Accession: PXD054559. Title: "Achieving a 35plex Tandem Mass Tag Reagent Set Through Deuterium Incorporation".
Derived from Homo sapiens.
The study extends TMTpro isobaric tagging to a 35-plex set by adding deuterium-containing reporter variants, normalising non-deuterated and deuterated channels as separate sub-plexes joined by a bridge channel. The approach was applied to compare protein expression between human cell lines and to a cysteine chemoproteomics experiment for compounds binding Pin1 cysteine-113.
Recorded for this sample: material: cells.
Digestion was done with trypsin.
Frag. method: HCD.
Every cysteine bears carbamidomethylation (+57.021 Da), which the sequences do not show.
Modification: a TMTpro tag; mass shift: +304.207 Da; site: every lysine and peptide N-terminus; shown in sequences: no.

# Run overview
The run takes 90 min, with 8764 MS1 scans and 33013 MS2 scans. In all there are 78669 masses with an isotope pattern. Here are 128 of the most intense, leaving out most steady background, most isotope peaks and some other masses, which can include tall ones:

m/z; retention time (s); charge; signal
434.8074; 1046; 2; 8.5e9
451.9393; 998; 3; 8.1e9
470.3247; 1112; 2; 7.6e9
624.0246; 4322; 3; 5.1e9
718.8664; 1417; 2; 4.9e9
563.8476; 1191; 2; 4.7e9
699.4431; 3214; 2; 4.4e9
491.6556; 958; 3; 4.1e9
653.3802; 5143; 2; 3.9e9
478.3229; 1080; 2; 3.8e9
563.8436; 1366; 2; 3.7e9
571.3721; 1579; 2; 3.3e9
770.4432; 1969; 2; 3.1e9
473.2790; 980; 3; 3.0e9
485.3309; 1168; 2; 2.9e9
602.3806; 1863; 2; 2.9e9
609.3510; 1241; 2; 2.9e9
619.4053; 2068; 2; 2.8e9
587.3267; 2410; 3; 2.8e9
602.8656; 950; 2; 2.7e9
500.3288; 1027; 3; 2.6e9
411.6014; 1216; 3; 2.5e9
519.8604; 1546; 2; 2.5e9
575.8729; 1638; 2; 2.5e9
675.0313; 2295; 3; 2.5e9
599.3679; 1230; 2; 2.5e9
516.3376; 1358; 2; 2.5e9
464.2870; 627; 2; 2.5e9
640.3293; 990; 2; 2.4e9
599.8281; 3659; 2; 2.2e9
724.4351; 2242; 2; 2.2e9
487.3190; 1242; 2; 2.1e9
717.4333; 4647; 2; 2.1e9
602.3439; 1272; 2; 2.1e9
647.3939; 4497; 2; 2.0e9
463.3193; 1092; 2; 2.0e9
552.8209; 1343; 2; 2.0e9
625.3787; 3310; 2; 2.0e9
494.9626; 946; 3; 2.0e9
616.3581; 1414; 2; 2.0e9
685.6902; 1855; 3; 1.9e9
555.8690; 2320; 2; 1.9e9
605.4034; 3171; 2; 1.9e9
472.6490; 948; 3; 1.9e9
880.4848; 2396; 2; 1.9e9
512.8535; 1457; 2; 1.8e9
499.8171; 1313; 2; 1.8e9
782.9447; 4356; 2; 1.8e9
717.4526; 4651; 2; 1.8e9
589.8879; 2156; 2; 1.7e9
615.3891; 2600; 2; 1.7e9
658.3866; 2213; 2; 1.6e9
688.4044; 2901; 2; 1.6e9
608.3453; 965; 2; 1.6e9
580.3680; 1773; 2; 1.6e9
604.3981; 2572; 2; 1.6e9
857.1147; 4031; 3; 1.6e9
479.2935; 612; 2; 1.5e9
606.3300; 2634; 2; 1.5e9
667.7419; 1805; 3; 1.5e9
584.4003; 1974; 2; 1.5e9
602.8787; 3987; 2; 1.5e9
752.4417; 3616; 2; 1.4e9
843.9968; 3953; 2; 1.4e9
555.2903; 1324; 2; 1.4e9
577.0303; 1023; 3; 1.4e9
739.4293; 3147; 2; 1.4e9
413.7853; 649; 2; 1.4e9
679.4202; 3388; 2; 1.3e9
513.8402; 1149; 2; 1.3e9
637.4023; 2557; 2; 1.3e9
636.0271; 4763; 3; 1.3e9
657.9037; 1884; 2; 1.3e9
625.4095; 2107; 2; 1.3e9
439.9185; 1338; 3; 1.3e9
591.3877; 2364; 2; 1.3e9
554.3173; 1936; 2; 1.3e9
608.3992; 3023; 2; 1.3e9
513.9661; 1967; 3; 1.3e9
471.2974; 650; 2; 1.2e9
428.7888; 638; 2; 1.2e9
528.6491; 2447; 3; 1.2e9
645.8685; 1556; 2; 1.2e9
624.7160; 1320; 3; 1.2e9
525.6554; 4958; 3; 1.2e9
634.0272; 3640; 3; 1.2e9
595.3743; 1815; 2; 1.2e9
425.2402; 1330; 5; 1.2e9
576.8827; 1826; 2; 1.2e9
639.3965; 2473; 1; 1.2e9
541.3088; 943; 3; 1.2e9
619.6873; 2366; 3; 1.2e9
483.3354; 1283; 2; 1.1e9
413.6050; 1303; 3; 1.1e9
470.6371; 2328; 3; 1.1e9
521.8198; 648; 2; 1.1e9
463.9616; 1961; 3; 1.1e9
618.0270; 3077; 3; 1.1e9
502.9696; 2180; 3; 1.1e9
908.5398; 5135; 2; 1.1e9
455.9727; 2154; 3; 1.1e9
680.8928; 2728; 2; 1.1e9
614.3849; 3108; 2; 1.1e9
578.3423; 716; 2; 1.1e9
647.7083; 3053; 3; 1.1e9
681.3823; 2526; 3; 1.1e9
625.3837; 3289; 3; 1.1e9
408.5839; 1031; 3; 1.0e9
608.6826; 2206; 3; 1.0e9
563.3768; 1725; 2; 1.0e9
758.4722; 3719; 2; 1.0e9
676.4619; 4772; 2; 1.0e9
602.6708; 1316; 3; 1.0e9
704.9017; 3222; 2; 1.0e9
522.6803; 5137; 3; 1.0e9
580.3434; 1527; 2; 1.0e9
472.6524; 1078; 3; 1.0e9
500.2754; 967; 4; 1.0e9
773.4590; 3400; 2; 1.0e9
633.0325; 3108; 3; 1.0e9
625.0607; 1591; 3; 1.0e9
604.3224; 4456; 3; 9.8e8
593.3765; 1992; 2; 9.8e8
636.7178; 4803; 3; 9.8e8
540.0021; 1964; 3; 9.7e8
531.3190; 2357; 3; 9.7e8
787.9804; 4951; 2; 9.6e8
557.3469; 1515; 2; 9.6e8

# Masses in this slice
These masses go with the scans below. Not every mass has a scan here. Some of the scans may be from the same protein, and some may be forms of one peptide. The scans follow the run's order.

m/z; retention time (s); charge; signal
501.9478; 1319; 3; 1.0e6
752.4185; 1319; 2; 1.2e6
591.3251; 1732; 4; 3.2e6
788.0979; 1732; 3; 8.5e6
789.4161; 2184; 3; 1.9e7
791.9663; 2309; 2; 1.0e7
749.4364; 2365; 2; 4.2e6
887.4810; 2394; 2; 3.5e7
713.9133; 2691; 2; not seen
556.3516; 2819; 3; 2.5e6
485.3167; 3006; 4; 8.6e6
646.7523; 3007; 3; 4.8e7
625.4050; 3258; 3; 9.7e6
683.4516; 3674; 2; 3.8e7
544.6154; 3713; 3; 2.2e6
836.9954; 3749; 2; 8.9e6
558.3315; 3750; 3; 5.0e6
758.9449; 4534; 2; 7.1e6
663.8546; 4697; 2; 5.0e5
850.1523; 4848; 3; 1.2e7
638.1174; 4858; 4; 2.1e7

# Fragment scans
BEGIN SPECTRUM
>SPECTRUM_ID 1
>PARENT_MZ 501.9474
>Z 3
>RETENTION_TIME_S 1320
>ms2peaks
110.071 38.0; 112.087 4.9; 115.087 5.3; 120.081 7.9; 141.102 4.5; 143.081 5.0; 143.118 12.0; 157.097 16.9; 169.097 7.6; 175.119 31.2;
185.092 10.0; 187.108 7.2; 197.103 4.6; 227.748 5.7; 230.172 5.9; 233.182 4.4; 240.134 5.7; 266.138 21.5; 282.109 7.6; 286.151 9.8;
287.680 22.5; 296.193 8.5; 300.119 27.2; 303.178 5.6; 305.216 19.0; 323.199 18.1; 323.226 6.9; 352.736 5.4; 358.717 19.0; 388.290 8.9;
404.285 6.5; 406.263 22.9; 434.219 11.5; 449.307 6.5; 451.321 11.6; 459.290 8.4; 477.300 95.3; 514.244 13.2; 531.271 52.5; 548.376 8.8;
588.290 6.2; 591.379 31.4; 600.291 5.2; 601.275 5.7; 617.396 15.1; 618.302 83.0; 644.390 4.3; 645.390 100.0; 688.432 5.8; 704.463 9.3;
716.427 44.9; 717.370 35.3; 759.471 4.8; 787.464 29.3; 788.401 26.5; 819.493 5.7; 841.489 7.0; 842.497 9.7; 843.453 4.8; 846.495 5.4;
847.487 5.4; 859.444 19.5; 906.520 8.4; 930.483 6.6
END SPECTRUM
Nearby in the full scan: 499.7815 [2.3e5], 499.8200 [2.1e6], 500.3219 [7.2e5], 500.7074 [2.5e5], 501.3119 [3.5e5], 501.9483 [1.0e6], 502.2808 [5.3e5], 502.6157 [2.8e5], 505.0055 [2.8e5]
Interpretation: TAPAAAVSPMQR
P(correct): 99%
Interpreted peaks: [(175.119, "y1"), (303.178, "y2"), (434.219, "y3"), (531.271, "y4"), (266.138, "y4^2"), (618.302, "y5"), (717.370, "y6"), (788.401, "y7"), (859.444, "y8"), (930.483, "y9"), (406.263, "b1"), (477.300, "b2"), (645.390, "b4"), (716.427, "b5"), (787.464, "b6"), (286.151, "y2-NH3"), (514.244, "y4-NH3"), (600.291, "y5-H2O"), (601.275, "y5-NH3"), (459.290, "b2-H2O"), (449.307, "a2"), (617.396, "a4"), (688.432, "a5"), (759.471, "a6"), (115.087, "internal AA-CO"), (141.102, "internal AP-CO"), (143.081, "internal AA"), (157.097, "internal SP-CO"), (169.097, "internal AP"), (185.092, "internal SP"), (187.108, "internal VS"), (240.134, "internal APA"), (112.087, "imm R-NH3"), (305.216, "whole tag")]

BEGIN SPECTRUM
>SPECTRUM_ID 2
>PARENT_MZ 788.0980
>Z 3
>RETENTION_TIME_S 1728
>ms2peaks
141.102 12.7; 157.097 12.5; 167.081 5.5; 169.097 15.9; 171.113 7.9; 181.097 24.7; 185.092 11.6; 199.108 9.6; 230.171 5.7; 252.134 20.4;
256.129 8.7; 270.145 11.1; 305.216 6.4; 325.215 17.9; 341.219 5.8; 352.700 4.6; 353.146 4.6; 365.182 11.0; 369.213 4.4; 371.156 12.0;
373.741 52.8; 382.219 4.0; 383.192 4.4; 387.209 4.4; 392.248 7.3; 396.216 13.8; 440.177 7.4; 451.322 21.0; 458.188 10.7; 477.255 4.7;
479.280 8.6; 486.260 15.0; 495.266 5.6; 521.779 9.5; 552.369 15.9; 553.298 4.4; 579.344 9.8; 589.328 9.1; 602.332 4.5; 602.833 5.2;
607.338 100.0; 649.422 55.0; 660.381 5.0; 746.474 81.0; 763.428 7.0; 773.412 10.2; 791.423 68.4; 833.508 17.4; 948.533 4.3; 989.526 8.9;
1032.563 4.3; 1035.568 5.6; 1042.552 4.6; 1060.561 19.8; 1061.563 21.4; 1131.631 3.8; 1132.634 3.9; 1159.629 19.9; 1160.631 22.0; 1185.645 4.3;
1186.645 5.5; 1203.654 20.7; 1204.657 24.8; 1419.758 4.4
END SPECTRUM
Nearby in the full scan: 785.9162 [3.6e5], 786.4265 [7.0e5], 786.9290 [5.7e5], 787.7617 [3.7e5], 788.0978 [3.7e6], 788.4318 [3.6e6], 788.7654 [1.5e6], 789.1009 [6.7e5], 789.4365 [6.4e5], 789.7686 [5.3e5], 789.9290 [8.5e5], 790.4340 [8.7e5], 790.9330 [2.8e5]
Interpretation: SSQPSPTAVPASDSPPTK
P(correct): 99%
Interpreted peaks: [(451.322, "y1"), (552.369, "y2"), (649.422, "y3"), (325.215, "y3^2"), (746.474, "y4"), (373.741, "y4^2"), (833.508, "y5"), (948.533, "y6"), (1035.568, "y7"), (1203.654, "y9"), (602.332, "y9^2"), (392.248, "b1"), (479.280, "b2"), (607.338, "b3"), (791.423, "b5"), (989.526, "b7"), (1060.561, "b8"), (1159.629, "b9"), (1185.645, "y9-H2O"), (589.328, "b3-H2O"), (773.412, "b5-H2O"), (1042.552, "b8-H2O"), (579.344, "a3"), (763.428, "a5"), (1032.563, "a8"), (1131.631, "a9"), (141.102, "internal PA-CO"), (157.097, "internal PS-CO"), (167.081, "internal PS-H2O"), (169.097, "internal PA"), (171.113, "internal AV"), (181.097, "internal PT-H2O"), (185.092, "internal PS"), (199.108, "internal PT"), (252.134, "internal PTA-H2O"), (256.129, "internal PAS"), (270.145, "internal PTA"), (369.213, "internal PTAV"), (371.156, "internal PASD"), (383.192, "internal PSPT"), (458.188, "internal PASDS"), (553.298, "internal PSPTAV"), (305.216, "whole tag"), (602.833, "y9^2 13C"), (1061.563, "b8 13C"), (1132.634, "a9 13C"), (1160.631, "b9 13C"), (1186.645, "y9-H2O 13C"), (1204.657, "y9 13C")]

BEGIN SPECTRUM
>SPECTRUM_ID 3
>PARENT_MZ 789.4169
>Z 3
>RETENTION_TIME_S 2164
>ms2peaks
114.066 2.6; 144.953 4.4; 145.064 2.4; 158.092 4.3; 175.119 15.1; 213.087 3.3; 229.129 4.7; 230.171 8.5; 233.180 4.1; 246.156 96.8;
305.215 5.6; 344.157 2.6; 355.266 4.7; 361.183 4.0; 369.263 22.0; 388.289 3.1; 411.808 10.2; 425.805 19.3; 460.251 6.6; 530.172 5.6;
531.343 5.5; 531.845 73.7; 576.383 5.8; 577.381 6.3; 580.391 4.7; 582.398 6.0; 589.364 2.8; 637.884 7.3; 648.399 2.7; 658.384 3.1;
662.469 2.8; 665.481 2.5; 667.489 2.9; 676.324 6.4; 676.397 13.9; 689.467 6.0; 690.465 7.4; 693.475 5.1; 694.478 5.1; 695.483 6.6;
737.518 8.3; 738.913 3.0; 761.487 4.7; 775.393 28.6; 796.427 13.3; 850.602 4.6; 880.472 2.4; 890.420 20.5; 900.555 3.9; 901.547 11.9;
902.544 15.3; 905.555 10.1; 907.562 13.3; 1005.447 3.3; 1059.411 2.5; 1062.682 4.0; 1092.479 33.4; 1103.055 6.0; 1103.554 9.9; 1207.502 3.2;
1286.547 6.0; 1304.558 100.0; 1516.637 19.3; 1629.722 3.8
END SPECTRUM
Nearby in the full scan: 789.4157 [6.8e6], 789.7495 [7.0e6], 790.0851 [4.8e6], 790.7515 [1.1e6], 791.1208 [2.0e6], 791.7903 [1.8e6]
Interpretation: KIPDPDSDDVSEVDAR
P(correct): 99%
Interpreted peaks: [(175.119, "y1"), (246.156, "y2"), (361.183, "y3"), (460.251, "y4"), (676.324, "y6"), (775.393, "y7"), (890.420, "y8"), (1005.447, "y9"), (1092.479, "y10"), (1207.502, "y11"), (1304.558, "y12"), (1516.637, "y14"), (1629.722, "y15"), (737.518, "b1"), (369.263, "b1^2"), (850.602, "b2"), (425.805, "b2^2"), (1062.682, "b4"), (531.845, "b4^2"), (637.884, "b6^2"), (738.913, "b8^2"), (796.427, "b9^2"), (158.092, "y1-NH3"), (229.129, "y2-NH3"), (344.157, "y3-NH3"), (1286.547, "y12-H2O"), (880.472, "b11-H2O^2"), (213.087, "internal PD"), (530.172, "internal PDSDD"), (305.215, "whole tag")]

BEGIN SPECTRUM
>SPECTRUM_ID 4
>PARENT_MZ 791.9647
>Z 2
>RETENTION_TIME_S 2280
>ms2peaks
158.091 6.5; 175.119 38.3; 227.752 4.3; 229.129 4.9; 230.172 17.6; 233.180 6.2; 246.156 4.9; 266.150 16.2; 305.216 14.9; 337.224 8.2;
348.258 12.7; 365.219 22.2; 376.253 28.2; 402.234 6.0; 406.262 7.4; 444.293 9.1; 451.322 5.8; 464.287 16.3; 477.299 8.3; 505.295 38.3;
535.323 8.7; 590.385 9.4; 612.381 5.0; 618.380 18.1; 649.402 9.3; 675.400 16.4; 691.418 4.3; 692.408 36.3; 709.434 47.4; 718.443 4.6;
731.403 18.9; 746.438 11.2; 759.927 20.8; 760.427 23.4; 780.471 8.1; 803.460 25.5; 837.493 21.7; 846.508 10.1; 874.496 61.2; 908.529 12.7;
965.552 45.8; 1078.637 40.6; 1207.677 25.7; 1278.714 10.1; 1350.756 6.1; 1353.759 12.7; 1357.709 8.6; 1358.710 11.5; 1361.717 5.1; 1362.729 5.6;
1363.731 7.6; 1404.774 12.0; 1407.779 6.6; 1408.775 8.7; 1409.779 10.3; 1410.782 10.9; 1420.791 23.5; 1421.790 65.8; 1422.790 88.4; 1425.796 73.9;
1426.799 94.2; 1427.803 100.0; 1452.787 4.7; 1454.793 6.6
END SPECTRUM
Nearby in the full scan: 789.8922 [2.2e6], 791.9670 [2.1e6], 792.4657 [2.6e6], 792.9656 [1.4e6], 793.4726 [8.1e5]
Interpretation: AELGAGAPPAVVAR
P(correct): 99%
Interpreted peaks: [(175.119, "y1"), (246.156, "y2"), (444.293, "y4"), (612.381, "y6"), (709.434, "y7"), (780.471, "y8"), (837.493, "y9"), (908.529, "y10"), (965.552, "y11"), (1078.637, "y12"), (1207.677, "y13"), (376.253, "b1"), (505.295, "b2"), (618.380, "b3"), (675.400, "b4"), (746.438, "b5"), (803.460, "b6"), (874.496, "b7"), (158.091, "y1-NH3"), (229.129, "y2-NH3"), (692.408, "y7-NH3"), (348.258, "a1"), (477.299, "a2"), (590.385, "a3"), (718.443, "a5"), (266.150, "internal APP"), (365.219, "internal PPAV"), (464.287, "internal PPAVV"), (535.323, "internal PPAVVA"), (305.216, "whole tag")]

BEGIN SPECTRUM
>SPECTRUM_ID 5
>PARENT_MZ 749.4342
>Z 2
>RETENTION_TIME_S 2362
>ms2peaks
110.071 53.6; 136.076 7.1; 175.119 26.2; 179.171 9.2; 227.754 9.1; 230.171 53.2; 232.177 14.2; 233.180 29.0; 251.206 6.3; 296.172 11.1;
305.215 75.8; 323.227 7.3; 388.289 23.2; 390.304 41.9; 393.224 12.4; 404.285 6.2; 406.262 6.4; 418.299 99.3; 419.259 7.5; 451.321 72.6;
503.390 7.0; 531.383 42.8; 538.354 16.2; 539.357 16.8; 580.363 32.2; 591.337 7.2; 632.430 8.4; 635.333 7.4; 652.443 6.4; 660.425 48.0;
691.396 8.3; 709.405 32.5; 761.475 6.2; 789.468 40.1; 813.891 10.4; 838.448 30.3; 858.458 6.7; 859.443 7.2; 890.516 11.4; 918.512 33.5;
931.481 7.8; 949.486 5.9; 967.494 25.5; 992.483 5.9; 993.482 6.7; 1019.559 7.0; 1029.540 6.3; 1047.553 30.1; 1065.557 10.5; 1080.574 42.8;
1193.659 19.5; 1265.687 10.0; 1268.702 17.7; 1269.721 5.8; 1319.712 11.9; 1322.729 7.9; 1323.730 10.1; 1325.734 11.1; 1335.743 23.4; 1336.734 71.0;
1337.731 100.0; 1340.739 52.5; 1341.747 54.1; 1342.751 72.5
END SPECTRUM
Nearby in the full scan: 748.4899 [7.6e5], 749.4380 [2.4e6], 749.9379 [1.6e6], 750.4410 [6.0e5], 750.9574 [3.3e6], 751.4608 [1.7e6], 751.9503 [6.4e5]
Interpretation: LLEEEEK
P(correct): 99%
Interpreted peaks: [(451.321, "y1"), (580.363, "y2"), (709.405, "y3"), (838.448, "y4"), (967.494, "y5"), (1080.574, "y6"), (418.299, "b1"), (531.383, "b2"), (660.425, "b3"), (789.468, "b4"), (918.512, "b5"), (1047.553, "b6"), (691.396, "y3-H2O"), (949.486, "y5-H2O"), (1029.540, "b6-H2O"), (390.304, "a1"), (503.390, "a2"), (632.430, "a3"), (761.475, "a4"), (890.516, "a5"), (1019.559, "a6"), (305.215, "whole tag")]

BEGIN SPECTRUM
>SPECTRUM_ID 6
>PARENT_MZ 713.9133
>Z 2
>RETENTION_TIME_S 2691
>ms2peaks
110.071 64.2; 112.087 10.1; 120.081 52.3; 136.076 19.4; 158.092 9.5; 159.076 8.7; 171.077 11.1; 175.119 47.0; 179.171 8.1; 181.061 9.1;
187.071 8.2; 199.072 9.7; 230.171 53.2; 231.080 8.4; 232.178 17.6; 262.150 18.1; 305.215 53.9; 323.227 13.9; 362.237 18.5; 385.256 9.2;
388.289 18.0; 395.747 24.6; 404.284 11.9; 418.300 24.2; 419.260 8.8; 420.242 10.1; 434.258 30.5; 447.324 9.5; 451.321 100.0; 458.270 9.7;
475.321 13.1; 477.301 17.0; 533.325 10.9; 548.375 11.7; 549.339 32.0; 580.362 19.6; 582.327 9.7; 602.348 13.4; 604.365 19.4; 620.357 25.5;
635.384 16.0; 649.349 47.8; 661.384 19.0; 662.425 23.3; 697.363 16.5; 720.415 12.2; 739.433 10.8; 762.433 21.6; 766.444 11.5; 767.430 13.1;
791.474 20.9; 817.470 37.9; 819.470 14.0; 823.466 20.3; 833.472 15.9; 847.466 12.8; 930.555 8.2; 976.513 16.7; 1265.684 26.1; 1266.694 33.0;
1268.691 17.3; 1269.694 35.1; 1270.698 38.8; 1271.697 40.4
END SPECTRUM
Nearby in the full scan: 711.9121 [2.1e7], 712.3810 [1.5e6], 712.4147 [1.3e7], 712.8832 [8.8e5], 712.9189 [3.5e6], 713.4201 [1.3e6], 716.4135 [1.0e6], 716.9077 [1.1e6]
Interpretation: GLEGWEK
P(correct): 99%
Interpreted peaks: [(451.321, "y1"), (580.362, "y2"), (766.444, "y3"), (823.466, "y4"), (362.237, "b1"), (475.321, "b2"), (604.365, "b3"), (661.384, "b4"), (847.466, "b5"), (976.513, "b6"), (447.324, "a2"), (819.470, "a5"), (305.215, "whole tag")]

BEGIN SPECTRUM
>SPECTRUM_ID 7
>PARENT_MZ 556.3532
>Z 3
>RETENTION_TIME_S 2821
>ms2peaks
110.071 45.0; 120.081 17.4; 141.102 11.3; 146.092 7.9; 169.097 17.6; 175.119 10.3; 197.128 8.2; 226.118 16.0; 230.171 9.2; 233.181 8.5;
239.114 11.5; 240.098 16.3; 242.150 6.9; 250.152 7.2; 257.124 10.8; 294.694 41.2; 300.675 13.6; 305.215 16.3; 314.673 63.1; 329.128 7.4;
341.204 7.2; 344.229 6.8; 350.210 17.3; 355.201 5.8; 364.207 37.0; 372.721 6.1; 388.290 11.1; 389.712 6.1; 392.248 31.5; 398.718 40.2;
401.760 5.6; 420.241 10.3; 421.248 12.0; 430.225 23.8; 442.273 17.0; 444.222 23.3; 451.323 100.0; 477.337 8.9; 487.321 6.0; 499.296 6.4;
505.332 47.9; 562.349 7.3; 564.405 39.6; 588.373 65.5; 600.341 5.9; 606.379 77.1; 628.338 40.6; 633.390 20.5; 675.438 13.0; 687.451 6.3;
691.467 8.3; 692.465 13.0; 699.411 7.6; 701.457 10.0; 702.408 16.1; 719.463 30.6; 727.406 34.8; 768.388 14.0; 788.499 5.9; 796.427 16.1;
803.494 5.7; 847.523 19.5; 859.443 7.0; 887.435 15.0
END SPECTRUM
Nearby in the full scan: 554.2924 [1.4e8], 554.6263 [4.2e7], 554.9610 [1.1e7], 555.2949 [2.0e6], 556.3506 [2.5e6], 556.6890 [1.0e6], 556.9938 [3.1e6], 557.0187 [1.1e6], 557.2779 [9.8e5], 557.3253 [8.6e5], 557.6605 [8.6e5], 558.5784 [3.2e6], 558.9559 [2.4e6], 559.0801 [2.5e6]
Interpretation: no confident match

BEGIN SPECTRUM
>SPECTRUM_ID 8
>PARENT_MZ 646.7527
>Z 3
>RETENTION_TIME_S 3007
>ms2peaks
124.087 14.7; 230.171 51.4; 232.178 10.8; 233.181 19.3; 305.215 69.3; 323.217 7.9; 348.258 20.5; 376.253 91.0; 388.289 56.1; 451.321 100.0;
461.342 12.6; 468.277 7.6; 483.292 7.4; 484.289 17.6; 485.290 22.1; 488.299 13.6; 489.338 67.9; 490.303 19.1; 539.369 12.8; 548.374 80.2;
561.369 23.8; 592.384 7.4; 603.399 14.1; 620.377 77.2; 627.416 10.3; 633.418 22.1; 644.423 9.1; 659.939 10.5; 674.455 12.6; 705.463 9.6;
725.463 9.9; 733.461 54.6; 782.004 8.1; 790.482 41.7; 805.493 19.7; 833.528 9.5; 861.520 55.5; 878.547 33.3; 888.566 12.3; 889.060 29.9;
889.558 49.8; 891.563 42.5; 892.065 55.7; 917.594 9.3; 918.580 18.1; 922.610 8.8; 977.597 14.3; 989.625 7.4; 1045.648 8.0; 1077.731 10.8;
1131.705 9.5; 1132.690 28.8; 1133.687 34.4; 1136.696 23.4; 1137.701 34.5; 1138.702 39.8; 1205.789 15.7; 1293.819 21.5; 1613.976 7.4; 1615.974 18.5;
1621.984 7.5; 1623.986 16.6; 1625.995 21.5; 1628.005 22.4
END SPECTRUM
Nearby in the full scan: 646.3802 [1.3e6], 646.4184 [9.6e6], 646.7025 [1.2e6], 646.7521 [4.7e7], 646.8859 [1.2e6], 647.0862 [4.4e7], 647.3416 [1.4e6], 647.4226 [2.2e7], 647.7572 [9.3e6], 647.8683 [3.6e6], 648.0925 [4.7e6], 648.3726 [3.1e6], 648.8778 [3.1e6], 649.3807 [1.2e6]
Interpretation: AIMLGAKPPK
P(correct): 99%
Interpreted peaks: [(451.321, "y1"), (548.374, "y2"), (323.217, "y3^2"), (1077.731, "y4"), (539.369, "y4^2"), (1205.789, "y6"), (603.399, "y6^2"), (659.939, "y7^2"), (725.463, "y8^2"), (782.004, "y9^2"), (376.253, "b1"), (489.338, "b2"), (620.377, "b3"), (733.461, "b4"), (790.482, "b5"), (861.520, "b6"), (1293.819, "b7"), (627.416, "y3-H2O"), (348.258, "a1"), (461.342, "a2"), (592.384, "a3"), (705.463, "a4"), (833.528, "a6"), (561.369, "internal GAK"), (674.455, "internal LGAK"), (305.215, "whole tag")]

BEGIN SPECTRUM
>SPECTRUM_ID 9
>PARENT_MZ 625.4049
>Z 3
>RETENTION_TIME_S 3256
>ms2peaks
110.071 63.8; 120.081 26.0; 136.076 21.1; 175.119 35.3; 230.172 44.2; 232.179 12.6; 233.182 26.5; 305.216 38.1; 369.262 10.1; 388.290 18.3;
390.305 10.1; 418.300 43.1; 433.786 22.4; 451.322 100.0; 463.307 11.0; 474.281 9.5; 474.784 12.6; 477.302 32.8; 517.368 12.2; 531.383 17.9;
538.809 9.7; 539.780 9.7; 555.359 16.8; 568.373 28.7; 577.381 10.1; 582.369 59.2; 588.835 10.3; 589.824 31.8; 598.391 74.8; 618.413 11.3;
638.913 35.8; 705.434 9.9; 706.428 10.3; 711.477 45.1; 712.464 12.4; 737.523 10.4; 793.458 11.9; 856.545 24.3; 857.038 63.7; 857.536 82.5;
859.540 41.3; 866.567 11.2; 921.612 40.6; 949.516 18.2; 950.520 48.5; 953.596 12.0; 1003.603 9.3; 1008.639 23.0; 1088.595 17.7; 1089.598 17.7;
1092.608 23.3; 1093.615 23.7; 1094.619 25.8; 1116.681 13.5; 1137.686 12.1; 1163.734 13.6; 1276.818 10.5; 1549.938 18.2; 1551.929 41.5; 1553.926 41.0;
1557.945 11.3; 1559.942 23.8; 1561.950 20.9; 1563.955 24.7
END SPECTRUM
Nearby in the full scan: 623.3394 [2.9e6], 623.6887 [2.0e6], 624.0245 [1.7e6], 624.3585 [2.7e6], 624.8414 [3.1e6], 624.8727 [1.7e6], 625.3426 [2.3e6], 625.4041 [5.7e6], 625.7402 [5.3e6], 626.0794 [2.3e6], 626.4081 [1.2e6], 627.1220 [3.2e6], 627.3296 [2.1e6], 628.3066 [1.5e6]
Interpretation: KESPLLFK
P(correct): 99%
Interpreted peaks: [(451.322, "y1"), (598.391, "y2"), (711.477, "y3"), (921.612, "y5"), (1008.639, "y6"), (1137.686, "y7"), (737.523, "b1"), (369.262, "b1^2"), (866.567, "b2"), (433.786, "b2^2"), (953.596, "b3"), (477.302, "b3^2"), (1163.734, "b5"), (582.369, "b5^2"), (1276.818, "b6"), (638.913, "b6^2"), (120.081, "imm F"), (305.216, "whole tag")]

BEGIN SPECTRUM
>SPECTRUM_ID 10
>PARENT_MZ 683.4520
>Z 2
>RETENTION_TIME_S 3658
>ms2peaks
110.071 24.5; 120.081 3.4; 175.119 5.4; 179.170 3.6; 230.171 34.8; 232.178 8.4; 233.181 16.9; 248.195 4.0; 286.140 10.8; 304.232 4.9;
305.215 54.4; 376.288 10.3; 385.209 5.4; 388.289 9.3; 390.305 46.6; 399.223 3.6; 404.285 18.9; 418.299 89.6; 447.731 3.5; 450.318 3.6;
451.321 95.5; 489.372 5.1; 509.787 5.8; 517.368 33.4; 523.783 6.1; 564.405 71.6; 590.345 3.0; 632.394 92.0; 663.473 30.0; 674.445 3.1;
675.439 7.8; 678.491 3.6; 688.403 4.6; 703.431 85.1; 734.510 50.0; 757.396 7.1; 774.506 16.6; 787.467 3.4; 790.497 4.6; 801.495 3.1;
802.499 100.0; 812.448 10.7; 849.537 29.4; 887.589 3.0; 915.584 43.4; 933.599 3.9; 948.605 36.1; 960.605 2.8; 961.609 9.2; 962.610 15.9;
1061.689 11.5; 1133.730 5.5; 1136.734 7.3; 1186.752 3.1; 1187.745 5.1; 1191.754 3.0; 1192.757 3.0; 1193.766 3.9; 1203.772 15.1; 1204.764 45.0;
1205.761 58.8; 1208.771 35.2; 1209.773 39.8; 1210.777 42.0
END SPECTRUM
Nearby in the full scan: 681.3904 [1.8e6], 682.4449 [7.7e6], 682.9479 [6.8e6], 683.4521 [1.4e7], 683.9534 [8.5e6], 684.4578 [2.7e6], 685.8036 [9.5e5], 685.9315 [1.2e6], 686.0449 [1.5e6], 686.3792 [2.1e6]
Interpretation: IVDAVIK
P(correct): 99%
Interpreted peaks: [(451.321, "y1"), (564.405, "y2"), (663.473, "y3"), (734.510, "y4"), (849.537, "y5"), (948.605, "y6"), (418.299, "b1"), (517.368, "b2"), (632.394, "b3"), (703.431, "b4"), (802.499, "b5"), (915.584, "b6"), (390.305, "a1"), (489.372, "a2"), (675.439, "a4"), (774.506, "a5"), (887.589, "a6"), (674.445, "parent-H2O^2"), (286.140, "internal VDA"), (385.209, "internal VDAV"), (399.223, "internal DAVI"), (305.215, "whole tag")]

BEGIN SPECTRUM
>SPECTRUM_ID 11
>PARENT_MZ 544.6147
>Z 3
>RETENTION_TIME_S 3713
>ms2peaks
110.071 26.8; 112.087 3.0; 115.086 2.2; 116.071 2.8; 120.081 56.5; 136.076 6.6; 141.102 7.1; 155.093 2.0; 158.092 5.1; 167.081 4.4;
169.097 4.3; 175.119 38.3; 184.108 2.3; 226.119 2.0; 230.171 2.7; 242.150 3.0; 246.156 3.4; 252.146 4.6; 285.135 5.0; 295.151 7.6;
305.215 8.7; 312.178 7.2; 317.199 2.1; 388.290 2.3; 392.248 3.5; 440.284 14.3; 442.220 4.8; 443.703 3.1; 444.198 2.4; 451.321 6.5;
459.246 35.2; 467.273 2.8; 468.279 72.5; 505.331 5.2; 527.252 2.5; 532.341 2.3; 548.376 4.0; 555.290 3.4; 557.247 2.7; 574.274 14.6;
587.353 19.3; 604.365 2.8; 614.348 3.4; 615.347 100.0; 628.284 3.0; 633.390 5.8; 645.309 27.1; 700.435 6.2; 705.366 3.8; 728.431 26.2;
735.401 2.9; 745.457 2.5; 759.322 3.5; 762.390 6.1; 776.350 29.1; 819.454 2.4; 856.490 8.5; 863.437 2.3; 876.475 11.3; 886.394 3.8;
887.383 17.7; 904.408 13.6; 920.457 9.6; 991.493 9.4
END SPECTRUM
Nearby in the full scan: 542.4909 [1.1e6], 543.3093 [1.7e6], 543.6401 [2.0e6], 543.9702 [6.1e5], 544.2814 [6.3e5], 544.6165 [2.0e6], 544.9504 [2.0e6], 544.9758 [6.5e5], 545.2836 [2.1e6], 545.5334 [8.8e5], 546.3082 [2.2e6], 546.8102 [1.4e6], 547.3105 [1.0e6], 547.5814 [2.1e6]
Interpretation: YFIQMADFHR
P(correct): 99%
Interpreted peaks: [(175.119, "y1"), (312.178, "y2"), (459.246, "y3"), (574.274, "y4"), (645.309, "y5"), (776.350, "y6"), (904.408, "y7"), (468.279, "b1"), (615.347, "b2"), (728.431, "b3"), (856.490, "b4"), (158.092, "y1-NH3"), (295.151, "y2-NH3"), (442.220, "y3-NH3"), (557.247, "y4-NH3"), (628.284, "y5-NH3"), (759.322, "y6-NH3"), (886.394, "y7-H2O"), (887.383, "y7-NH3"), (443.703, "y7-H2O^2"), (444.198, "y7-NH3^2"), (440.284, "a1"), (587.353, "a2"), (700.435, "a3"), (242.150, "internal IQ"), (285.135, "internal FH"), (110.071, "imm H"), (112.087, "imm R-NH3"), (120.081, "imm F"), (136.076, "imm Y"), (305.215, "whole tag")]

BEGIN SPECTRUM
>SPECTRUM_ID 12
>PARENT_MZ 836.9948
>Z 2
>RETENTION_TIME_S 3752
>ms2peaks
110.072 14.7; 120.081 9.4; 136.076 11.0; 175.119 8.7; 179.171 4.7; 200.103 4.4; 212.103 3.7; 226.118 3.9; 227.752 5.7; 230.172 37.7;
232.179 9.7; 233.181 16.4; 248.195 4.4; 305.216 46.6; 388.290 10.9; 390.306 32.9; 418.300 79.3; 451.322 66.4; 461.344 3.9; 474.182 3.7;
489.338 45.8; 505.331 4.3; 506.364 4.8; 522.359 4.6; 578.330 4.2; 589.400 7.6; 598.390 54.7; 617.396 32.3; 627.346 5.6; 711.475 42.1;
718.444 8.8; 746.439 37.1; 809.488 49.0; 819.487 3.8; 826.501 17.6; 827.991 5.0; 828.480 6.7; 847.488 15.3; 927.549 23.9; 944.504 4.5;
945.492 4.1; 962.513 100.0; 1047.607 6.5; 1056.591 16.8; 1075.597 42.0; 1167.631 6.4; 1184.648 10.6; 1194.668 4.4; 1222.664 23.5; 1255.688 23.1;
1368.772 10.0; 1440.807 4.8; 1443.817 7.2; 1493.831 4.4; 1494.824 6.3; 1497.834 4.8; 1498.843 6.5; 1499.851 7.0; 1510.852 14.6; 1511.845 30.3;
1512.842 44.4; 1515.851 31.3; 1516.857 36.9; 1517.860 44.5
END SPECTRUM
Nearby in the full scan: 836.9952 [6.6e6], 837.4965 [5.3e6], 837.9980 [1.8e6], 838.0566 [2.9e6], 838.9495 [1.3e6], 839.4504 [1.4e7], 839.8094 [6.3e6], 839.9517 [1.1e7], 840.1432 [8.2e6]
Interpretation: LAQETDIFK
P(correct): 99%
Interpreted peaks: [(451.322, "y1"), (598.390, "y2"), (711.475, "y3"), (826.501, "y4"), (927.549, "y5"), (1056.591, "y6"), (1184.648, "y7"), (1255.688, "y8"), (418.300, "b1"), (489.338, "b2"), (617.396, "b3"), (746.439, "b4"), (847.488, "b5"), (962.513, "b6"), (1075.597, "b7"), (1222.664, "b8"), (1167.631, "y7-NH3"), (944.504, "b6-H2O"), (945.492, "b6-NH3"), (390.306, "a1"), (461.344, "a2"), (589.400, "a3"), (718.444, "a4"), (819.487, "a5"), (1047.607, "a7"), (1194.668, "a8"), (827.991, "parent-H2O^2"), (828.480, "parent-NH3^2"), (200.103, "internal AQ"), (474.182, "internal QETD"), (120.081, "imm F"), (305.216, "whole tag")]

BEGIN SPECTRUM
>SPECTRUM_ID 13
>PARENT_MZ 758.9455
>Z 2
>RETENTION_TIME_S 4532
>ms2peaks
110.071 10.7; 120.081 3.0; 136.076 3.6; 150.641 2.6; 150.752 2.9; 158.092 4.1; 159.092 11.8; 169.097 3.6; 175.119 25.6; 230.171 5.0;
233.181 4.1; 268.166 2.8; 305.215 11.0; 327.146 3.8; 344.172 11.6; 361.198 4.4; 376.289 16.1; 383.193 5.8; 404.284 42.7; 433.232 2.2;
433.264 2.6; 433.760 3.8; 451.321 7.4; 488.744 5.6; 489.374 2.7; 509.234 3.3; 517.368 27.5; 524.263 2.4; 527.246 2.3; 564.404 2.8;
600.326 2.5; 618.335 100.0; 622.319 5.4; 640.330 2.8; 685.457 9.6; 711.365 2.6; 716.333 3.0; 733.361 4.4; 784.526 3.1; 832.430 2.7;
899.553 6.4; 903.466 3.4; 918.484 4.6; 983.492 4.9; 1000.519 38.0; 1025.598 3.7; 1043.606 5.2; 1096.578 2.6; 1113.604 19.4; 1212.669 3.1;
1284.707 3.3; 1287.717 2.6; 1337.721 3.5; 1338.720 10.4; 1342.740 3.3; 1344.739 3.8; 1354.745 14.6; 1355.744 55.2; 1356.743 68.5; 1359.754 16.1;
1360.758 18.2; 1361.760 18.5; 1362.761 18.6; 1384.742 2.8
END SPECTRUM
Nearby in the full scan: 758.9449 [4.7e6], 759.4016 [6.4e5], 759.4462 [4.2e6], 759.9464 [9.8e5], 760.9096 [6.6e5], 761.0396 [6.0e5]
Interpretation: VLPAVDGSIWR
P(correct): 99%
Interpreted peaks: [(175.119, "y1"), (361.198, "y2"), (618.335, "y5"), (733.361, "y6"), (832.430, "y7"), (903.466, "y8"), (1000.519, "y9"), (1113.604, "y10"), (404.284, "b1"), (517.368, "b2"), (685.457, "b4"), (784.526, "b5"), (899.553, "b6"), (1043.606, "b8"), (158.092, "y1-NH3"), (344.172, "y2-NH3"), (600.326, "y5-H2O"), (716.333, "y6-NH3"), (983.492, "y9-NH3"), (1096.578, "y10-NH3"), (1025.598, "b8-H2O"), (376.289, "a1"), (489.374, "a2"), (169.097, "internal PA"), (268.166, "internal PAV"), (383.193, "internal PAVD"), (527.246, "internal PAVDGS"), (159.092, "imm W"), (305.215, "whole tag")]

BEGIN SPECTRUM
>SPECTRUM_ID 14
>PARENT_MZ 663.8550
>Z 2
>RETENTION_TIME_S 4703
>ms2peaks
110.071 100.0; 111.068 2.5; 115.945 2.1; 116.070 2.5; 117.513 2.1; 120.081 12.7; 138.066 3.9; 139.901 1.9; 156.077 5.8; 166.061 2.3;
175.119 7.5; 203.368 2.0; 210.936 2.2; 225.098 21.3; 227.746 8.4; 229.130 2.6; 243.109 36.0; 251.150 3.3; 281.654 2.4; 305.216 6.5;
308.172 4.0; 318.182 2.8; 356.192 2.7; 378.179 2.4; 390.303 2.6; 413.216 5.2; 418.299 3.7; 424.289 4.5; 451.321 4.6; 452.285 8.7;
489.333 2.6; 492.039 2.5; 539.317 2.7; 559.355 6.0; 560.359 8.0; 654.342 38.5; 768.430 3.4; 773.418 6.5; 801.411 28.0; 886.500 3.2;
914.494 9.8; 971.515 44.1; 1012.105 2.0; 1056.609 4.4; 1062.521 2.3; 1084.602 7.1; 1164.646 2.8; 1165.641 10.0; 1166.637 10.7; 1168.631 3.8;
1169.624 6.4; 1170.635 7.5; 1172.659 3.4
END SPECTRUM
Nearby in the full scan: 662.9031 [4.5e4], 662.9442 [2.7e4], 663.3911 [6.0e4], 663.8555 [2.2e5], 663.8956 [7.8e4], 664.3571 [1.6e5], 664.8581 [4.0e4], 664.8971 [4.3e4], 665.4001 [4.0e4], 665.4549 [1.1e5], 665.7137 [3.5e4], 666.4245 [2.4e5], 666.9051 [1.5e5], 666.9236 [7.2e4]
Interpretation: FSDFLGLHS
P(correct): 99%
Interpreted peaks: [(243.109, "y2"), (356.192, "y3"), (413.216, "y4"), (452.285, "b1"), (539.317, "b2"), (654.342, "b3"), (801.411, "b4"), (914.494, "b5"), (971.515, "b6"), (1084.602, "b7"), (225.098, "y2-H2O"), (424.289, "a1"), (773.418, "a4"), (886.500, "a5"), (1056.609, "a7"), (251.150, "internal LH"), (308.172, "internal GLH"), (318.182, "internal FLG"), (110.071, "imm H"), (120.081, "imm F"), (305.216, "whole tag")]

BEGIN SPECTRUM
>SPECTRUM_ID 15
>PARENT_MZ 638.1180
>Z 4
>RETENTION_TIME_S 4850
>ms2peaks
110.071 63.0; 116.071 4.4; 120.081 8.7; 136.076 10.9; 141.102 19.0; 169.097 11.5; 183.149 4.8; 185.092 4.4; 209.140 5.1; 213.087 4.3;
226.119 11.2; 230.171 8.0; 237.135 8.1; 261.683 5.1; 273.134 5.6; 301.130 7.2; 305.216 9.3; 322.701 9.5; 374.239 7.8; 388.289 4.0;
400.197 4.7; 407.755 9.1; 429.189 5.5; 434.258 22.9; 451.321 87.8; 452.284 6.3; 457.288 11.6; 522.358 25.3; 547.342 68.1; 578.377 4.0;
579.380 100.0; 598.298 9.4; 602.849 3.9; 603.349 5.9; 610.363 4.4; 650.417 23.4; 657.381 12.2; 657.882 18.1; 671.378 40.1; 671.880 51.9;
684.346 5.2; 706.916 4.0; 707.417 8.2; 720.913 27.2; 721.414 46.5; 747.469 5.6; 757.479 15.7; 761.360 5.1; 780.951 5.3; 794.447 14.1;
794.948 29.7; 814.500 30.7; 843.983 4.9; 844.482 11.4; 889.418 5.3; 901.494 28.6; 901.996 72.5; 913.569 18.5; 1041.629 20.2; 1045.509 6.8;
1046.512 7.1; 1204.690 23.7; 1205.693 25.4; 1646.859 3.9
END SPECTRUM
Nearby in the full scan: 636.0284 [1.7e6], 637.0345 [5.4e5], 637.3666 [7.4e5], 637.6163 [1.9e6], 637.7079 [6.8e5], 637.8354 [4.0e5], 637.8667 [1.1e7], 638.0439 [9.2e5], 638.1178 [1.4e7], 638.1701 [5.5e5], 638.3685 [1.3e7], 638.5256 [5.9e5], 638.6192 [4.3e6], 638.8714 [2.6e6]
Interpretation: ELPLGVQYHVFVDPAGAK selected as M+1
P(correct): 99%
Interpreted peaks: [(451.321, "y1"), (522.358, "y2"), (261.683, "y2^2"), (579.380, "y3"), (650.417, "y4"), (747.469, "y5"), (374.239, "y5^2"), (434.258, "b1"), (547.342, "b2"), (757.479, "b4"), (814.500, "b5"), (913.569, "b6"), (1041.629, "b7"), (1204.690, "b8"), (671.378, "b9^2"), (720.913, "b10^2"), (794.447, "b11^2"), (843.983, "b12^2"), (901.494, "b13^2"), (844.482, "y6-H2O"), (141.102, "internal PA-CO"), (169.097, "internal PA"), (185.092, "internal DP-CO"), (209.140, "internal HV-CO"), (213.087, "internal DP"), (226.119, "internal PAG"), (237.135, "internal HV"), (273.134, "internal YH-CO"), (301.130, "internal YH"), (400.197, "internal YHV"), (429.189, "internal QYH"), (110.071, "imm H"), (120.081, "imm F"), (136.076, "imm Y"), (305.216, "whole tag"), (671.880, "b9^2 13C"), (721.414, "b10^2 13C"), (794.948, "b11^2 13C"), (901.996, "b13^2 13C"), (1205.693, "b8 13C")]

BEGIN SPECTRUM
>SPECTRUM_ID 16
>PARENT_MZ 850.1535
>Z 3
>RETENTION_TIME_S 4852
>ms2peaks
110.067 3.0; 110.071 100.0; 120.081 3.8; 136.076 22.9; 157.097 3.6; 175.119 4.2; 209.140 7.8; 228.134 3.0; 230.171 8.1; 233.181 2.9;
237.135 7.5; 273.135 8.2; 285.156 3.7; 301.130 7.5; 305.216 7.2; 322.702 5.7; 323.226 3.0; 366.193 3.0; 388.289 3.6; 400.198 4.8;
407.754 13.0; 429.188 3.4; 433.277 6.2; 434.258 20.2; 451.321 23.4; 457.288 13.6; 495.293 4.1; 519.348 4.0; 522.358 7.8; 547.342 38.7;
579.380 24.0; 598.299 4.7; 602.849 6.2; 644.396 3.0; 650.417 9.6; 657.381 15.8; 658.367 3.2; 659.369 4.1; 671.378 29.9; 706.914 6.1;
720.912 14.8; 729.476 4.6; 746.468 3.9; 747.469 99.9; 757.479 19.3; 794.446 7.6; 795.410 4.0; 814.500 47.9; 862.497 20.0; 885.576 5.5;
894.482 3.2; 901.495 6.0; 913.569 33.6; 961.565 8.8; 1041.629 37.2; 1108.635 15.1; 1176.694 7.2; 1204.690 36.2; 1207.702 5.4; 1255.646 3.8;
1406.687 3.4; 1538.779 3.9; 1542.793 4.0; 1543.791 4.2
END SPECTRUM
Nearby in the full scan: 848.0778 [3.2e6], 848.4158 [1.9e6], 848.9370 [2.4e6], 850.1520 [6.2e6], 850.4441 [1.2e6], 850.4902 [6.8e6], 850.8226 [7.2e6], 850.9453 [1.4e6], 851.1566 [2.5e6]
Interpretation: ELPLGVQYHVFVDPAGAK
P(correct): 99%
Interpreted peaks: [(451.321, "y1"), (522.358, "y2"), (579.380, "y3"), (650.417, "y4"), (747.469, "y5"), (862.497, "y6"), (961.565, "y7"), (1108.635, "y8"), (1207.702, "y9"), (434.258, "b1"), (547.342, "b2"), (644.396, "b3"), (757.479, "b4"), (814.500, "b5"), (913.569, "b6"), (1041.629, "b7"), (1204.690, "b8"), (671.378, "b9^2"), (720.912, "b10^2"), (794.446, "b11^2"), (901.495, "b13^2"), (519.348, "a2"), (885.576, "a6"), (1176.694, "a8"), (157.097, "internal GV"), (209.140, "internal HV-CO"), (228.134, "internal VQ"), (237.135, "internal HV"), (273.135, "internal YH-CO"), (285.156, "internal GVQ"), (301.130, "internal YH"), (400.198, "internal YHV"), (429.188, "internal QYH"), (495.293, "internal PLGVQ"), (110.071, "imm H"), (120.081, "imm F"), (136.076, "imm Y"), (305.216, "whole tag")]

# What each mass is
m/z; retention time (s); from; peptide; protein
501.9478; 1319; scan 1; TAPAAAVSPMQR; SPECC1
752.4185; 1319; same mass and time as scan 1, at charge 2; TAPAAAVSPMQR; SPECC1
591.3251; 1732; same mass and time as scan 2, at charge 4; SSQPSPTAVPASDSPPTK; MAP7D1
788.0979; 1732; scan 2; SSQPSPTAVPASDSPPTK; MAP7D1
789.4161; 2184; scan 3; KIPDPDSDDVSEVDAR; SMARCA4
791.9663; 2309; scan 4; AELGAGAPPAVVAR; MAP7D1
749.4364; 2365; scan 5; LLEEEEK; SPECC1 (or a close relative)
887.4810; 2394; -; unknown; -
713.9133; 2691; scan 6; GLEGWEK; ADSS2
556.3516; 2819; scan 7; unknown; -
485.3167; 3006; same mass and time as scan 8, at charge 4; AIMLGAKPPK; FSAF1
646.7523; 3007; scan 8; AIMLGAKPPK; FSAF1
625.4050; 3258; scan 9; KESPLLFK; MSN
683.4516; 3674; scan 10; IVDAVIK; SMARCA4
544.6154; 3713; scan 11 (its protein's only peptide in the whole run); YFIQMADFHR; ZNF620 (rests on one peptide)
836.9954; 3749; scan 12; LAQETDIFK; FSAF1
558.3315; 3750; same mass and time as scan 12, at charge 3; LAQETDIFK; FSAF1
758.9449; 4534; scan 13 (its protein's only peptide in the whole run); VLPAVDGSIWR; SLC35C1 (rests on one peptide)
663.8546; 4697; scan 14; FSDFLGLHS; SNX2
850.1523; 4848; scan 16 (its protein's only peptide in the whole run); ELPLGVQYHVFVDPAGAK; FPGT (or a close relative) (rests on one peptide)
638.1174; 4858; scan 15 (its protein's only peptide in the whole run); ELPLGVQYHVFVDPAGAK selected as M+1; FPGT (or a close relative) (rests on one peptide)

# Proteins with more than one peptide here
- Scans 1 and 5: 2 peptides of Cytospin-B (SPECC1, Q5M775). These scans cover residues 753-759 and 856-867 of its 1068 residues. 1 of the peptides could also come from a close relative.
- Scans 2 and 4: 2 peptides of MAP7 domain-containing protein 1 (MAP7D1, Q3KQU3). These scans cover residues 7-20 and 112-129 of its 841 residues.
- Scans 3 and 10: 2 peptides of SWI/SNF-related matrix-associated actin-dependent regulator of chromatin subfamily A member 4 (SMARCA4, P51532). These scans cover residues 689-704 and 1465-1471 of its 1647 residues.
- Scans 8 and 12: 2 peptides of 40S small subunit processome assembly factor 1 (FSAF1, Q8NDD1). These scans cover residues 196-205 and 231-239 of its 293 residues.